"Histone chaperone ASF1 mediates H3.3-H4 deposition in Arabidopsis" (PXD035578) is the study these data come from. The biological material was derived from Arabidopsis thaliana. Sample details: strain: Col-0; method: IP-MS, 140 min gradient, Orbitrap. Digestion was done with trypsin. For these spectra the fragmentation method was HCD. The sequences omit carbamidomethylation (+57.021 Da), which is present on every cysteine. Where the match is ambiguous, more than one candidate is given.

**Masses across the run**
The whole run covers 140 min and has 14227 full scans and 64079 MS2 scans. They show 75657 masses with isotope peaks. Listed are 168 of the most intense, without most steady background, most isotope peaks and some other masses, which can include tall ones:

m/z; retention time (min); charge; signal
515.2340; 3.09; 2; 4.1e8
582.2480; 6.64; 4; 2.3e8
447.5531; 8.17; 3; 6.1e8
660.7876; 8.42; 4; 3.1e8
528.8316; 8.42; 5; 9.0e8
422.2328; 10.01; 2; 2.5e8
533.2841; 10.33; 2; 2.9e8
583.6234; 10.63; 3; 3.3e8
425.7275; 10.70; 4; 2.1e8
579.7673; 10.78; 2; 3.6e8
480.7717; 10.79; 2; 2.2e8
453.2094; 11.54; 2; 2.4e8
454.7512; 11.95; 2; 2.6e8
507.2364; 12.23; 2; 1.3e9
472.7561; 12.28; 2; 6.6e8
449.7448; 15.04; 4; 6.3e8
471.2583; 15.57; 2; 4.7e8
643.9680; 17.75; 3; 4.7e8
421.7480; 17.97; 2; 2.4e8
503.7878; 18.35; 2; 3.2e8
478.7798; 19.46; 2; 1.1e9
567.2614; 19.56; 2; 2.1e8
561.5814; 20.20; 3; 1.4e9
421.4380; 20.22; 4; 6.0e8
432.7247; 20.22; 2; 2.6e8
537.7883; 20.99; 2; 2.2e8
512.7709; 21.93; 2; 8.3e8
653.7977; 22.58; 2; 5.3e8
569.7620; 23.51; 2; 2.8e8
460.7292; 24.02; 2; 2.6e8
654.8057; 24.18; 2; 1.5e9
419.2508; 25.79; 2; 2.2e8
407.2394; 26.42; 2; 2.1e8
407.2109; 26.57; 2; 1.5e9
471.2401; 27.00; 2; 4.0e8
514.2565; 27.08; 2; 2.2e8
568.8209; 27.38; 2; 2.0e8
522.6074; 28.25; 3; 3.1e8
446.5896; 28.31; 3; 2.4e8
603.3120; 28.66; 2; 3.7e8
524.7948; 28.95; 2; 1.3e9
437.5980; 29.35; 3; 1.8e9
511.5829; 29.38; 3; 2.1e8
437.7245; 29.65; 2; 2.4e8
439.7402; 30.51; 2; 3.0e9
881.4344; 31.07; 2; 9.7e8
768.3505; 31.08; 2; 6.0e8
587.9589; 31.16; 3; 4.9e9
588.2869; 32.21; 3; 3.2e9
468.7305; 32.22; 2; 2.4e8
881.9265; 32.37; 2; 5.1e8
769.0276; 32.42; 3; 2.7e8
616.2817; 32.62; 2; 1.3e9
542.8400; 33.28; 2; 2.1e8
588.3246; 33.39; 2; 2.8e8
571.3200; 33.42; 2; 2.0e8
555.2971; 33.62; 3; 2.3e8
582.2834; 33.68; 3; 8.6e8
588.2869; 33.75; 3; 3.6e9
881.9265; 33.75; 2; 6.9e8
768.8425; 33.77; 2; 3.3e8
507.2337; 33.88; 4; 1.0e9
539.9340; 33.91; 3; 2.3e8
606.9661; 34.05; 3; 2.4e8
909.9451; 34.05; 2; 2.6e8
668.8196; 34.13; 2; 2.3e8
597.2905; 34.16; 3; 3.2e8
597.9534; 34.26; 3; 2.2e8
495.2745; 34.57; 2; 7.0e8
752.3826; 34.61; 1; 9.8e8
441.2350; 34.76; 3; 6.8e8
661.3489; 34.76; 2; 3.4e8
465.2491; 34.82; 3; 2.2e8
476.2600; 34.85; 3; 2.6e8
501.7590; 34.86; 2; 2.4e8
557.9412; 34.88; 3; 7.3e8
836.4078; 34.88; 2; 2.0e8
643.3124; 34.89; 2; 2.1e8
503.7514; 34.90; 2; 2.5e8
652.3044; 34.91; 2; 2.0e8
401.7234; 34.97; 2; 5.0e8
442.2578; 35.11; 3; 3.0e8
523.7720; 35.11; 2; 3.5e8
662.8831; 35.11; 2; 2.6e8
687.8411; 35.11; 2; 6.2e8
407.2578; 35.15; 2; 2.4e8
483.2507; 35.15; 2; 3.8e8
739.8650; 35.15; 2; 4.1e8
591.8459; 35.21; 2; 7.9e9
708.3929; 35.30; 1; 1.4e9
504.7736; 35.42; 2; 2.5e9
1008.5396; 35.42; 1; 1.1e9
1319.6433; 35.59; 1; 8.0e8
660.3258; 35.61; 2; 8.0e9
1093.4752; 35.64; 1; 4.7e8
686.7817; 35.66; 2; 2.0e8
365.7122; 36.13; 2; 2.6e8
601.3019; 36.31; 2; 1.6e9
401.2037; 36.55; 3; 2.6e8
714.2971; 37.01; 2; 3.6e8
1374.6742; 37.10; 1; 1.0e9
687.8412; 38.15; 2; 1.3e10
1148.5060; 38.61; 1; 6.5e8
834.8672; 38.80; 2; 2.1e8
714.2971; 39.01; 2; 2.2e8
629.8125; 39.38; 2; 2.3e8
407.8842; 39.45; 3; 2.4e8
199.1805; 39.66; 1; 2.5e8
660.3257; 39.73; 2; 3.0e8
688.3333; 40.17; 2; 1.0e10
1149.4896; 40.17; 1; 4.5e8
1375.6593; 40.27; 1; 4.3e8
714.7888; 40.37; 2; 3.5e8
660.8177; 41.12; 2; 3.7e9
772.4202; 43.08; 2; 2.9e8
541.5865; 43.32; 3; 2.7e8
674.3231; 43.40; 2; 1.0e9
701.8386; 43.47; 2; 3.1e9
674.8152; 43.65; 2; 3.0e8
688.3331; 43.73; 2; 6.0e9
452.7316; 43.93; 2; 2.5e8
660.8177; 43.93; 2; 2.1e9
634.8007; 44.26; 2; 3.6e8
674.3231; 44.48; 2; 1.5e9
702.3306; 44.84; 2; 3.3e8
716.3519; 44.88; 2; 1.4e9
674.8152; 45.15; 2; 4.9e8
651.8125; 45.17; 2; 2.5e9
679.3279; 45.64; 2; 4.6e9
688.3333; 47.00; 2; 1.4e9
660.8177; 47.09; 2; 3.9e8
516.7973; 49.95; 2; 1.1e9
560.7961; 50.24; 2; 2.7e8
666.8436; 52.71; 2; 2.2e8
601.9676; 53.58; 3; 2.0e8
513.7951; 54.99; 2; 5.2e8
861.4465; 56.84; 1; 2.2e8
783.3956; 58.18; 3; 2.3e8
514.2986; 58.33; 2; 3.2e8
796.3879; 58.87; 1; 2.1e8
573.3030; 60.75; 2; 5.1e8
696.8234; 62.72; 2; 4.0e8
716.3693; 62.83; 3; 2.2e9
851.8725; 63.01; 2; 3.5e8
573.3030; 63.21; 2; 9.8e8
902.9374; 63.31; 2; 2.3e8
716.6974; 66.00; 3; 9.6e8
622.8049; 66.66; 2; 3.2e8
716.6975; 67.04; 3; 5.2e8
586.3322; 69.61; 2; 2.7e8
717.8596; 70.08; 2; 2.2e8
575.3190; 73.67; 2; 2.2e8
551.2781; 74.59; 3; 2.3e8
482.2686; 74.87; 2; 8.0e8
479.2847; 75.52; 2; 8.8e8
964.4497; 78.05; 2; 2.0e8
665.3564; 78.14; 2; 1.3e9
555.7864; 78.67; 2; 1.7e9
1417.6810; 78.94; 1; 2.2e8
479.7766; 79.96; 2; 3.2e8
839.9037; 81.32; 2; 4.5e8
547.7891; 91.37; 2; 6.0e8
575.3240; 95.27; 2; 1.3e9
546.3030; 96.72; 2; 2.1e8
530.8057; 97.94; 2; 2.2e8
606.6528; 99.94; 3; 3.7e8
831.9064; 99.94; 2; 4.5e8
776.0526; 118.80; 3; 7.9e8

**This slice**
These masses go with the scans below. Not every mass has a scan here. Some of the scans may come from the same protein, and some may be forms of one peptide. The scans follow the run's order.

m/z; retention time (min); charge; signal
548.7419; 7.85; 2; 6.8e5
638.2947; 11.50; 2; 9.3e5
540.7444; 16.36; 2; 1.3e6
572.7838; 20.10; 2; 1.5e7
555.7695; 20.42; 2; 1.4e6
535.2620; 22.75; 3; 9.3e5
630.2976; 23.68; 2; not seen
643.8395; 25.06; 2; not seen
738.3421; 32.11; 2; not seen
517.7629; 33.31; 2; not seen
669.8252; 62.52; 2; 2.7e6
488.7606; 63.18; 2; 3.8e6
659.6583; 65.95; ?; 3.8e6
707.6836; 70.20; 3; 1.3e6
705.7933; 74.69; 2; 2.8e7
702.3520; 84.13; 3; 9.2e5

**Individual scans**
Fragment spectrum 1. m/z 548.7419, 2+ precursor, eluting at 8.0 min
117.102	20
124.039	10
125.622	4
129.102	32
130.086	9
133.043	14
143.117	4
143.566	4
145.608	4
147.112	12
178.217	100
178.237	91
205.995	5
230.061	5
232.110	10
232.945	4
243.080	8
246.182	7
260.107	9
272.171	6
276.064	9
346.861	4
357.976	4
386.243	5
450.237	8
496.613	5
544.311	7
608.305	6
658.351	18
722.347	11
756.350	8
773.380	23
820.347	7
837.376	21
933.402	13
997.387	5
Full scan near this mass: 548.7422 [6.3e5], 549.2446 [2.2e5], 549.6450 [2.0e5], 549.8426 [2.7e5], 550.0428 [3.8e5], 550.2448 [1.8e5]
Hits:
  VCDNGTGM(ox)VK	0.99
Ion assignments:
| m/z | ion |
|---|---|
| 147.112 | y1 +K |
| 246.182 | y2 +V |
| 450.237 | y4 +GM(ox) |
| 608.305 | y6 +GT |
| 722.347 | y7 +N |
| 837.376 | y8 +D |
| 260.107 | b2 +VC |
| 129.102 | y1-H2O |
| 130.086 | y1-NH3 |
| 544.311 | y6-CH4SO |
| 658.351 | y7-CH4SO |
| 773.380 | y8-CH4SO |
| 820.347 | y8-NH3 |
| 933.402 | y9-CH4SO |
| 232.110 | a2 |
| 133.043 | immonium C(cam) |

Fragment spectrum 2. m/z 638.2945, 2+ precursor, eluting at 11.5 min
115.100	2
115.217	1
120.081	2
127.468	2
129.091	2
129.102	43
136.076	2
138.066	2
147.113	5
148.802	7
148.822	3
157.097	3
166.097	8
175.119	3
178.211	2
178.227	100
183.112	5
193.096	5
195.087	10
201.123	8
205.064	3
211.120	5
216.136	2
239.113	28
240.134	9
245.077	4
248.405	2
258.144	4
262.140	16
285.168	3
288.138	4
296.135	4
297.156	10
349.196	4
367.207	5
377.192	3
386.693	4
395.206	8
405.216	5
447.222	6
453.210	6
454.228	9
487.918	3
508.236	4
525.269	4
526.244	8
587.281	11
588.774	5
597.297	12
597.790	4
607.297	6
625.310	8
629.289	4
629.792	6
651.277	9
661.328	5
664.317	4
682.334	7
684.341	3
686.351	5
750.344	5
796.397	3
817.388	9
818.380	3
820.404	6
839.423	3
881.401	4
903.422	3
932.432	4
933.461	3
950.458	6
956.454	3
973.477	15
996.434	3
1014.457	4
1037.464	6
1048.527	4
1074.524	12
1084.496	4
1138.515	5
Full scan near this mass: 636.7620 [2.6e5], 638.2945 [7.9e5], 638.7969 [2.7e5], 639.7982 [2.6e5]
Hits:
  HTGVMVGM(ox)GQKD	0.99
Ion assignments:
| m/z | ion |
|---|---|
| 262.140 | y2 +KD |
| 447.222 | y4 +GQ |
| 651.277 | y6 +GM(ox) |
| 750.344 | y7 +V |
| 1037.464 | y10 +GVM |
| 1138.515 | y11 +T |
| 239.113 | b2 +HT |
| 296.135 | b3 +G |
| 395.206 | b4 +V |
| 526.244 | b5 +M |
| 625.310 | b6 +V |
| 682.334 | b7 +G |
| 1014.457 | b10 +M(ox)GQ |
| 587.281 | y6-CH4SO |
| 686.351 | y7-CH4SO |
| 817.388 | y8-CH4SO |
| 973.477 | y10-CH4SO |
| 1074.524 | y11-CH4SO |
| 377.192 | b4-H2O |
| 508.236 | b5-H2O |
| 607.297 | b6-H2O |
| 664.317 | b7-H2O |
| 996.434 | b10-H2O |
| 211.120 | a2 |
| 367.207 | a4 |
| 629.289 | parent-H2O 2+ |
| 240.134 | TGV-H2O internal |
| 258.144 | TGV internal |
| 288.138 | GVM internal |

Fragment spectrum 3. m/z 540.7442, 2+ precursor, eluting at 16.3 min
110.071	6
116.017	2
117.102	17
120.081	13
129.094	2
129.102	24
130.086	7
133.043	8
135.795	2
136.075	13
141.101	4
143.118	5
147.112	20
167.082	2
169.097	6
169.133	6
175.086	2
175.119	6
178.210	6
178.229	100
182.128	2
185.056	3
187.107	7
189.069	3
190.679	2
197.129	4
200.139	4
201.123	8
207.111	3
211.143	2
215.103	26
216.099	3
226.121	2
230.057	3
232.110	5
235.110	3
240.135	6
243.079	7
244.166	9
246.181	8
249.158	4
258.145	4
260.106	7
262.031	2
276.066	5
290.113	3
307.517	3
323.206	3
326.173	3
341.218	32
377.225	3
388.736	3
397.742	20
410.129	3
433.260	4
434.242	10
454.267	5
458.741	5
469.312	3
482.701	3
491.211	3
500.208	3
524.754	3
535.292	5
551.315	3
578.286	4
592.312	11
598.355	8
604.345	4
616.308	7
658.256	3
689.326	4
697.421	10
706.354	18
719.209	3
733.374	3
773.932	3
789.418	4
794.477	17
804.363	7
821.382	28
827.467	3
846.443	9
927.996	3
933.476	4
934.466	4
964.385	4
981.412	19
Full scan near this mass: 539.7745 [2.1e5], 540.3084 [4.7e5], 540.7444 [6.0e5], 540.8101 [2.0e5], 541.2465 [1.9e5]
Against scan 1, this peptide measures about 16.00 Da lighter. Recurring here: that scan's b2, y1 and y2. Shifted by that mass: that scan's y4 to 434.242, y6 to 592.312, y7 to 706.354, y8 to 821.382.
Hits:
  VCDNGTGMVK	0.99
Ion assignments:
| m/z | ion |
|---|---|
| 147.112 | y1 +K |
| 246.181 | y2 +V |
| 377.225 | y3 +M |
| 434.242 | y4 +G |
| 535.292 | y5 +T |
| 592.312 | y6 +G |
| 706.354 | y7 +N |
| 821.382 | y8 +D |
| 981.412 | y9 +C |
| 491.211 | y9 2+ |
| 260.106 | b2 +VC |
| 129.102 | y1-H2O |
| 130.086 | y1-NH3 |
| 689.326 | y7-NH3 |
| 804.363 | y8-NH3 |
| 964.385 | y9-NH3 |
| 482.701 | y9-NH3 2+ |
| 232.110 | a2 |
| 216.099 | GTG internal |
| 133.043 | immonium C(cam) |

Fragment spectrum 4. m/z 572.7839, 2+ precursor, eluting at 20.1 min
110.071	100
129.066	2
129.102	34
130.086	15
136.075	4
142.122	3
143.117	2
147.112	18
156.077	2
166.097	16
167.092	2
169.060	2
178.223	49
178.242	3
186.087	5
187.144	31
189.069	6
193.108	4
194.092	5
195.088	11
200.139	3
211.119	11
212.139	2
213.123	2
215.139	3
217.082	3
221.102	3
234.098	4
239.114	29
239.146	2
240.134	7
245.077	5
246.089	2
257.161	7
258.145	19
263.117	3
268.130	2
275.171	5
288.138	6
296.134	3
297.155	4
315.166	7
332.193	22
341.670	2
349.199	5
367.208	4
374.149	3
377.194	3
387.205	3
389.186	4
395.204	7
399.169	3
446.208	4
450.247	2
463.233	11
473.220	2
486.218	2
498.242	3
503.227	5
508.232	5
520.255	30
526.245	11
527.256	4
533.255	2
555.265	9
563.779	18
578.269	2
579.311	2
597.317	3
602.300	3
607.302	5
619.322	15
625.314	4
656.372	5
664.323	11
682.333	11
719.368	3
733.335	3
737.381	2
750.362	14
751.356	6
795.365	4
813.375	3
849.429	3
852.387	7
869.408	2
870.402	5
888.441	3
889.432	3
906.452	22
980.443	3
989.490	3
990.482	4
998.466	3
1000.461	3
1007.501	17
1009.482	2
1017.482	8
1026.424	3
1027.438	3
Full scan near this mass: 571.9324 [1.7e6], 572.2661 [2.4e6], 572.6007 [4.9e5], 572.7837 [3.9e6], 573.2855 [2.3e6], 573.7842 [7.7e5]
Against scan 2, this peptide measures about 131.02 Da lighter. The peaks in common include scan 2's b2, b3, b4, b5, b6 and b7. Shifted by that mass: that scan's y6 to 520.255 (y5 here), y7 to 619.322 (y6 here), y10 to 906.452 (y9 here), y11 to 1007.501 (y10 here).
Hits:
  HTGVMVGMGQK	0.99
Ion assignments:
| m/z | ion |
|---|---|
| 147.112 | y1 +K |
| 275.171 | y2 +Q |
| 332.193 | y3 +G |
| 463.233 | y4 +M |
| 520.255 | y5 +G |
| 619.322 | y6 +V |
| 750.362 | y7 +M |
| 849.429 | y8 +V |
| 906.452 | y9 +G |
| 1007.501 | y10 +T |
| 239.114 | b2 +HT |
| 296.134 | b3 +G |
| 395.204 | b4 +V |
| 526.245 | b5 +M |
| 625.314 | b6 +V |
| 682.333 | b7 +G |
| 341.670 | b7 2+ |
| 813.375 | b8 +M |
| 870.402 | b9 +G |
| 129.102 | y1-H2O |
| 130.086 | y1-NH3 |
| 257.161 | y2-H2O |
| 258.145 | y2-NH3 |
| 315.166 | y3-NH3 |
| 446.208 | y4-NH3 |
| 503.227 | y5-NH3 |
| 602.300 | y6-NH3 |
| 733.335 | y7-NH3 |
| 889.432 | y9-NH3 |
| 989.490 | y10-H2O |
| 990.482 | y10-NH3 |
| 221.102 | b2-H2O |
| 377.194 | b4-H2O |
| 508.232 | b5-H2O |
| 607.302 | b6-H2O |
| 664.323 | b7-H2O |
| 795.365 | b8-H2O |
| 852.387 | b9-H2O |
| 980.443 | b10-H2O |
| 211.119 | a2 |
| 367.208 | a4 |
| 597.317 | a6 |
| 563.779 | parent-H2O 2+ |
| 186.087 | GQ internal |
| 189.069 | GM internal |
| 246.089 | GMG internal |
| 288.138 | GVM internal |
| 374.149 | GMGQ internal |
| 387.205 | GVMV internal |
| 389.186 | TGVM internal |
| 110.071 | immonium H |

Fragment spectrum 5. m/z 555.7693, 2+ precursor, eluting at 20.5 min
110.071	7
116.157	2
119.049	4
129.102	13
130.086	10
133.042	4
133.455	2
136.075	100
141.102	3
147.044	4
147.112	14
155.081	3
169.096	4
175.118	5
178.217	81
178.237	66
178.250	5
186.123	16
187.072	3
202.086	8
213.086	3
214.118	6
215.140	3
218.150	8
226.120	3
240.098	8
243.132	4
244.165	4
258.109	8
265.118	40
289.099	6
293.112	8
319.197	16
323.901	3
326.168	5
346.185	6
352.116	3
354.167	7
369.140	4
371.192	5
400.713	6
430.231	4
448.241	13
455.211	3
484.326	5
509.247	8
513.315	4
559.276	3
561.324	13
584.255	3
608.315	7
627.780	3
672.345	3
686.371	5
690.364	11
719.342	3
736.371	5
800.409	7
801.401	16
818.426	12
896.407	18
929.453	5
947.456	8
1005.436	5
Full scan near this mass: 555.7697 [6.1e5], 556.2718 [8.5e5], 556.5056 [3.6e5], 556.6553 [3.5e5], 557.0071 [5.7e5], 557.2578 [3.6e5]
Hits:
  YEQELETAK	0.99
Ion assignments:
| m/z | ion |
|---|---|
| 147.112 | y1 +K |
| 218.150 | y2 +A |
| 319.197 | y3 +T |
| 448.241 | y4 +E |
| 561.324 | y5 +L |
| 690.364 | y6 +E |
| 818.426 | y7 +Q |
| 947.456 | y8 +E |
| 293.112 | b2 +YE |
| 129.102 | y1-H2O |
| 130.086 | y1-NH3 |
| 430.231 | y4-H2O |
| 672.345 | y6-H2O |
| 800.409 | y7-H2O |
| 801.401 | y7-NH3 |
| 400.713 | y7-H2O 2+ |
| 929.453 | y8-H2O |
| 265.118 | a2 |
| 215.140 | EL-CO internal |
| 240.098 | EQ-H2O internal |
| 243.132 | EL internal |
| 258.109 | EQ internal |
| 371.192 | QEL internal |
| 136.075 | immonium Y |

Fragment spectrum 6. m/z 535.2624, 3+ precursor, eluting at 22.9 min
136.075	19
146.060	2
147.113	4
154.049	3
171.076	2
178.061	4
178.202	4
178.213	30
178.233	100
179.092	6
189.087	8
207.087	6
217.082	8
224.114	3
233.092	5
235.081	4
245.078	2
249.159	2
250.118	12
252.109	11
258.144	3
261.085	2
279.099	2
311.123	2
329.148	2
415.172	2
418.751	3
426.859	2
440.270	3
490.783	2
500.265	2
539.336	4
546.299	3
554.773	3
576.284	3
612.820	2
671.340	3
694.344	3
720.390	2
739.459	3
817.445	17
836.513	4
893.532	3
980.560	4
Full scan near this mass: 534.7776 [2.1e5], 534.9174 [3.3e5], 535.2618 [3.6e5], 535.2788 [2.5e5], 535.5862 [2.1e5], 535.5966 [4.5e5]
Hits:
  SEYDESGPSIVHRK	0.99
Ion assignments:
| m/z | ion |
|---|---|
| 147.113 | y1 +K |
| 440.270 | y3 +HR |
| 539.336 | y4 +V |
| 739.459 | y6 +SI |
| 836.513 | y7 +P |
| 418.751 | y7 2+ |
| 893.532 | y8 +G |
| 980.560 | y9 +S |
| 490.783 | y9 2+ |
| 612.820 | y11 2+ +DE |
| 694.344 | y12 2+ +Y |
| 217.082 | b2 +SE |
| 546.299 | y10-H2O 2+ |
| 189.087 | a2 |
| 329.148 | SGPS internal |
| 136.075 | immonium Y |

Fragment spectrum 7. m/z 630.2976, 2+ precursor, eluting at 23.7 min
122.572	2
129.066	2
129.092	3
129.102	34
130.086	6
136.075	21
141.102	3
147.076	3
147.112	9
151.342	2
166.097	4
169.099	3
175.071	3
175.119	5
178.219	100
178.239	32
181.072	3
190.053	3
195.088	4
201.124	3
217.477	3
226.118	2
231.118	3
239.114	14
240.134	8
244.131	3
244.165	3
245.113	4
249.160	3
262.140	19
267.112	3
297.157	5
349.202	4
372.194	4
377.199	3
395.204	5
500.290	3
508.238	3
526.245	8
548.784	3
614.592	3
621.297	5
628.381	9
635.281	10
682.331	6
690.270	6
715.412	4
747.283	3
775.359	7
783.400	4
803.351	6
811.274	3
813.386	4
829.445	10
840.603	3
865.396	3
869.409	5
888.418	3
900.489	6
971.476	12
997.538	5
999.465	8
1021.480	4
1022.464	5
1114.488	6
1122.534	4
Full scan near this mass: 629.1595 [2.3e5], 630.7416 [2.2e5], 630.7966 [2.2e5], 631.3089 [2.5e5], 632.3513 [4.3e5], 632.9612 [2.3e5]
Relative to scan 2, this peptide measures about 15.99 Da lighter. Shared peaks include scan 2's b2, b4, b5, b7 and y2. Moved by the same mass: scan 2's y6 to 635.281, y10 to 1021.480, y11 to 1122.534.
Hits:
  HTGVMVGMGQKD	0.99
Ion assignments:
| m/z | ion |
|---|---|
| 262.140 | y2 +KD |
| 635.281 | y6 |
| 865.396 | y8 +MV |
| 1021.480 | y10 +GV |
| 1122.534 | y11 +T |
| 239.114 | b2 +HT |
| 395.204 | b4 +GV |
| 526.245 | b5 +M |
| 682.331 | b7 +VG |
| 244.131 | y2-H2O |
| 245.113 | y2-NH3 |
| 508.238 | b5-H2O |
| 621.297 | parent-H2O 2+ |

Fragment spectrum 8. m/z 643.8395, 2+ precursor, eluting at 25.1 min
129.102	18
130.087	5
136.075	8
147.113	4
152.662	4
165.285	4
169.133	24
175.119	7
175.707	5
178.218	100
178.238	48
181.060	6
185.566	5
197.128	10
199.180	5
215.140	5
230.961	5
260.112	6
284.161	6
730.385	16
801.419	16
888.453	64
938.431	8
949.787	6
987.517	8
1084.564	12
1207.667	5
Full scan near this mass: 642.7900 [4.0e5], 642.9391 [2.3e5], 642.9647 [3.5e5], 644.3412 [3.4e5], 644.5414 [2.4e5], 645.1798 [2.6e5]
Hits:
  TTPVSASPSVNAR	0.98
Ion assignments:
| m/z | ion |
|---|---|
| 175.119 | y1 +R |
| 730.385 | y7 |
| 801.419 | y8 +A |
| 888.453 | y9 +S |
| 987.517 | y10 +V |
| 1084.564 | y11 +P |
| 284.161 | PVS internal |

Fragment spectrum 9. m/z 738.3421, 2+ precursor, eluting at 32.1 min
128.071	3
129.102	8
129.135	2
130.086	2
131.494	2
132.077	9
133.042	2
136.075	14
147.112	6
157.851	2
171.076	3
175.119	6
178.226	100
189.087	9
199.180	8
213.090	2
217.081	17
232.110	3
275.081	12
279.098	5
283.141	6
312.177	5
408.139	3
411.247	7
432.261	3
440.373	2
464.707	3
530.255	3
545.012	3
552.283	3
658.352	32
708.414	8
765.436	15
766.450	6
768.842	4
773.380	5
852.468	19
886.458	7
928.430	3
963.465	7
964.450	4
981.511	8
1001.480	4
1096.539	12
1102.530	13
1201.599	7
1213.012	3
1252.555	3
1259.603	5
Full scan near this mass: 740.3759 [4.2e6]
Compared with scan 6, this peptide measures about 128.10 Da lighter. Shared peaks include scan 6's b2. Shifted by that mass: that scan's y3 to 312.177 (y2 here), y4 to 411.247 (y3 here), y7 to 708.414 (y6 here), y8 to 765.436 (y7 here), y9 to 852.468 (y8 here).
Hits:
  SEYDESGPSIVHR	0.99
Ion assignments:
| m/z | ion |
|---|---|
| 175.119 | y1 +R |
| 312.177 | y2 +H |
| 411.247 | y3 +V |
| 708.414 | y6 +PSI |
| 765.436 | y7 +G |
| 852.468 | y8 +S |
| 981.511 | y9 +E |
| 1096.539 | y10 +D |
| 1259.603 | y11 +Y |
| 217.081 | b2 +SE |
| 189.087 | a2 |
| 408.139 | EYD internal |
| 136.075 | immonium Y |

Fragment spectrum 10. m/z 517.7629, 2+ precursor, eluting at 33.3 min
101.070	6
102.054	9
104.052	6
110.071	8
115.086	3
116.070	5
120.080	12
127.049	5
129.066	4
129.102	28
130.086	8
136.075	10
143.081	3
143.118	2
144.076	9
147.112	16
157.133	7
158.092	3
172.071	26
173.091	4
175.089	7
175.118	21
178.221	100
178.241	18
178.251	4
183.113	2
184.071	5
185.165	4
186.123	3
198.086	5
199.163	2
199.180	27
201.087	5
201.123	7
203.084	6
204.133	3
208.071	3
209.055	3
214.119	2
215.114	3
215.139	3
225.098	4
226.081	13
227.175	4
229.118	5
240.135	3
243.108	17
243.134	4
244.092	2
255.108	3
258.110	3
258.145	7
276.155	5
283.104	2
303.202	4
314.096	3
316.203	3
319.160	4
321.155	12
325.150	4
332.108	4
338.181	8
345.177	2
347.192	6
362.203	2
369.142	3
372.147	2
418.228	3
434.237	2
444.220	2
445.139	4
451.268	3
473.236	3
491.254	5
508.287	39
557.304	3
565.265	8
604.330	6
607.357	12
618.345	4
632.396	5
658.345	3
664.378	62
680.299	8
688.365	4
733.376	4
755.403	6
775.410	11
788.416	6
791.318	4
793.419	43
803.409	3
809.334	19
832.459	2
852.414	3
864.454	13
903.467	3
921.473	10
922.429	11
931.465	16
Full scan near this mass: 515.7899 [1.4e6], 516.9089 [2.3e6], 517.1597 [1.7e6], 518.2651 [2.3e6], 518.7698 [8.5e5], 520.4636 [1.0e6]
Hits:
  MAVELEQSK	0.90
Ion assignments:
| m/z | ion |
|---|---|
| 147.112 | y1 +K |
| 362.203 | y3 +QS |
| 491.254 | y4 +E |
| 604.330 | y5 +L |
| 733.376 | y6 +E |
| 903.467 | y8 +AV |
| 203.084 | b2 +MA |
| 129.102 | y1-H2O |
| 130.086 | y1-NH3 |
| 345.177 | y3-NH3 |
| 473.236 | y4-H2O |
| 175.089 | a2 |
| 101.070 | immonium Q |
| 102.054 | immonium E |
| 104.052 | immonium M |

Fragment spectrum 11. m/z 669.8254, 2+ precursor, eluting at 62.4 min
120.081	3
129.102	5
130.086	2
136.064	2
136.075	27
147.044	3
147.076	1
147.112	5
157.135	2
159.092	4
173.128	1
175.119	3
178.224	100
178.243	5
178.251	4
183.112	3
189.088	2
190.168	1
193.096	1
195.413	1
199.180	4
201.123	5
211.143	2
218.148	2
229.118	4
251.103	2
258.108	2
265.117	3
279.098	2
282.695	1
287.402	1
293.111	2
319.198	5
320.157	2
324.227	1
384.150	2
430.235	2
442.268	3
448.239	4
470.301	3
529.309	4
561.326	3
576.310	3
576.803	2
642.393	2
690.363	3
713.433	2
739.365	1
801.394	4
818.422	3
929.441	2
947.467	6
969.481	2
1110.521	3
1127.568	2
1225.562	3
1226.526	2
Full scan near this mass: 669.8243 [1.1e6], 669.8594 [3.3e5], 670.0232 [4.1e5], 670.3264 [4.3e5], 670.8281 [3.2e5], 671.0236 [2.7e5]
Compared with scan 5, the neutral mass is about 228.11 Da heavier. Shared peaks include that scan's y1, y2, y3, y4, y5, y6, y7 and y8.
Hits:
  LDYEQELETAK	0.99
Ion assignments:
| m/z | ion |
|---|---|
| 147.112 | y1 +K |
| 218.148 | y2 +A |
| 319.198 | y3 +T |
| 448.239 | y4 +E |
| 561.326 | y5 +L |
| 690.363 | y6 +E |
| 818.422 | y7 +Q |
| 947.467 | y8 +E |
| 1110.521 | y9 +Y |
| 1225.562 | y10 +D |
| 229.118 | b2 +LD |
| 129.102 | y1-H2O |
| 130.086 | y1-NH3 |
| 430.235 | y4-H2O |
| 801.394 | y7-NH3 |
| 929.441 | y8-H2O |
| 201.123 | a2 |
| 136.075 | immonium Y |

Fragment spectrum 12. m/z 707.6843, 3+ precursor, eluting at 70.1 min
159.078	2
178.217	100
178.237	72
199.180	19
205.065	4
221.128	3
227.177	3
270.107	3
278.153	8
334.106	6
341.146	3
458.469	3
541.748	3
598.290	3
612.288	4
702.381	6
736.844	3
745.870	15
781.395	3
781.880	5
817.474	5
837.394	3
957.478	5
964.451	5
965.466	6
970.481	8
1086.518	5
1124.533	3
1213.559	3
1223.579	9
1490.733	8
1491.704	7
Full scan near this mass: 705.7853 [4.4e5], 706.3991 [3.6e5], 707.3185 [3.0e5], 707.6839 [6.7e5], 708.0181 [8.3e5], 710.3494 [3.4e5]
Hits:
  LIGM(ox)EAPGIHETTYNSIMK	0.90
Ion assignments:
| m/z | ion |
|---|---|
| 278.153 | y2 +MK |
| 957.478 | y8 |
| 1086.518 | y9 +E |
| 1223.579 | y10 +H |
| 612.288 | y10 2+ |
| 1490.733 | y13 +PGI |
| 745.870 | y13 2+ |
| 781.395 | y14 2+ +A |
| 227.177 | b2 +LI |
| 837.394 | y15-NH3 2+ |
| 199.180 | a2 |
| 334.106 | GM(ox)E internal |

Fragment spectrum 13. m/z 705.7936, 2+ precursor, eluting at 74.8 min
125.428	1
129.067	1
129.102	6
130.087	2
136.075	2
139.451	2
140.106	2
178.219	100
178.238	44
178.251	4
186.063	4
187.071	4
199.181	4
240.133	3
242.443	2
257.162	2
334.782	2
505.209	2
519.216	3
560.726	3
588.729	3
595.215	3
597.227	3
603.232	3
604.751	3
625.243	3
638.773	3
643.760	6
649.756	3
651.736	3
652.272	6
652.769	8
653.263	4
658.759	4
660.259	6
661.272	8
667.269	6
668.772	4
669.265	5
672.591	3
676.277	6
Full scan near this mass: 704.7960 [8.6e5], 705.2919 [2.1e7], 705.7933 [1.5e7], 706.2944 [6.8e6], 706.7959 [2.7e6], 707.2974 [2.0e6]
Hits: unidentified

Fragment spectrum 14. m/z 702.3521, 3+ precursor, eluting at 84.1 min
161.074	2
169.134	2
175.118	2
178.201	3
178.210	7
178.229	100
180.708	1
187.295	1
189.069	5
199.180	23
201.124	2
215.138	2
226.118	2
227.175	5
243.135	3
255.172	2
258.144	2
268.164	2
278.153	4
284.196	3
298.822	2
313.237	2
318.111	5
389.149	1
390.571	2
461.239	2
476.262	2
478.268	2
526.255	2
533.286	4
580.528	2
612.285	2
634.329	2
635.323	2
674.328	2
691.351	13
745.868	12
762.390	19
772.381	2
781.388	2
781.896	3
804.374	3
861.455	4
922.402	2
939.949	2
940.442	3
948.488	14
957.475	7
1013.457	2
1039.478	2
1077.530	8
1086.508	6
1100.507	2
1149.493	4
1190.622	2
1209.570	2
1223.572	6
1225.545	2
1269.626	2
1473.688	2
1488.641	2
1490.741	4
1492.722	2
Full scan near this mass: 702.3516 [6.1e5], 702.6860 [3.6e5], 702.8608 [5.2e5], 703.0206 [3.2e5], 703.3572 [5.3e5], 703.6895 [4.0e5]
Relative to scan 12, this peptide measures about 16.00 Da lighter. The peaks in common include that scan's y2, y8, y9, y10, y10 2+, y13, y13 2+ and y14 2+.
Hits:
  LIGMEAPGIHETTYNSIMK	0.99
Ion assignments:
| m/z | ion |
|---|---|
| 278.153 | y2 +MK |
| 478.268 | y4 +SI |
| 957.475 | y8 |
| 1086.508 | y9 +E |
| 1223.572 | y10 +H |
| 612.285 | y10 2+ |
| 1490.741 | y13 +PGI |
| 745.868 | y13 2+ |
| 781.388 | y14 2+ +A |
| 939.949 | y17 2+ +GME |
| 227.175 | b2 +LI |
| 284.196 | b3 +G |
| 461.239 | y4-NH3 |
| 940.442 | y8-NH3 |
| 1473.688 | y13-NH3 |
| 772.381 | y14-H2O 2+ |
| 199.180 | a2 |
| 226.118 | APG internal |
| 268.164 | PGI internal |
| 318.111 | GME internal |
| 389.149 | GMEA internal |
| 781.896 | y14 2+ 13C |

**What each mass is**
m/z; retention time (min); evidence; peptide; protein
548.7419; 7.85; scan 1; VCDNGTGM(ox)VK; ACT7 (or a close relative)
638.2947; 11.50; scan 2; HTGVMVGM(ox)GQKD; ACT7 (or a close relative)
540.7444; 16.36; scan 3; VCDNGTGMVK; ACT7 (or a close relative)
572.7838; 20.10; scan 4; HTGVMVGMGQK; ACT7 (or a close relative)
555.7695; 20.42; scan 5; YEQELETAK; ACT7 (or a close relative)
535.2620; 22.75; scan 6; SEYDESGPSIVHRK; ACT7
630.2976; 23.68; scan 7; HTGVMVGMGQKD; ACT7 (or a close relative)
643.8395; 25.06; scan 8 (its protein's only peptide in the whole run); TTPVSASPSVNAR; TPRXL (Q9ZQ36) (rests on one peptide)
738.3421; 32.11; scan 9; SEYDESGPSIVHR; ACT7
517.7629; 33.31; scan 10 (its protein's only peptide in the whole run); MAVELEQSK; ICR3 (rests on one peptide)
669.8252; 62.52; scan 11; LDYEQELETAK; ACT7 (or a close relative)
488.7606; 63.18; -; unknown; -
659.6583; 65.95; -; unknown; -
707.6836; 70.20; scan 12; LIGM(ox)EAPGIHETTYNSIMK; ACT7
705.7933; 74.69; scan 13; unknown; -
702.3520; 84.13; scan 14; LIGMEAPGIHETTYNSIMK; ACT7

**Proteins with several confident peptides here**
- Scans 1, 2, 3, 4, 5, 6, 7, 9, 11, 12 and 14: 8 peptides of Actin-7 (ACT7, P53492). These scans cover residues 11-20, 42-53, 223-233, 268-286 and 362-375 of its 377 residues. 5 of the peptides could also come from a close relative.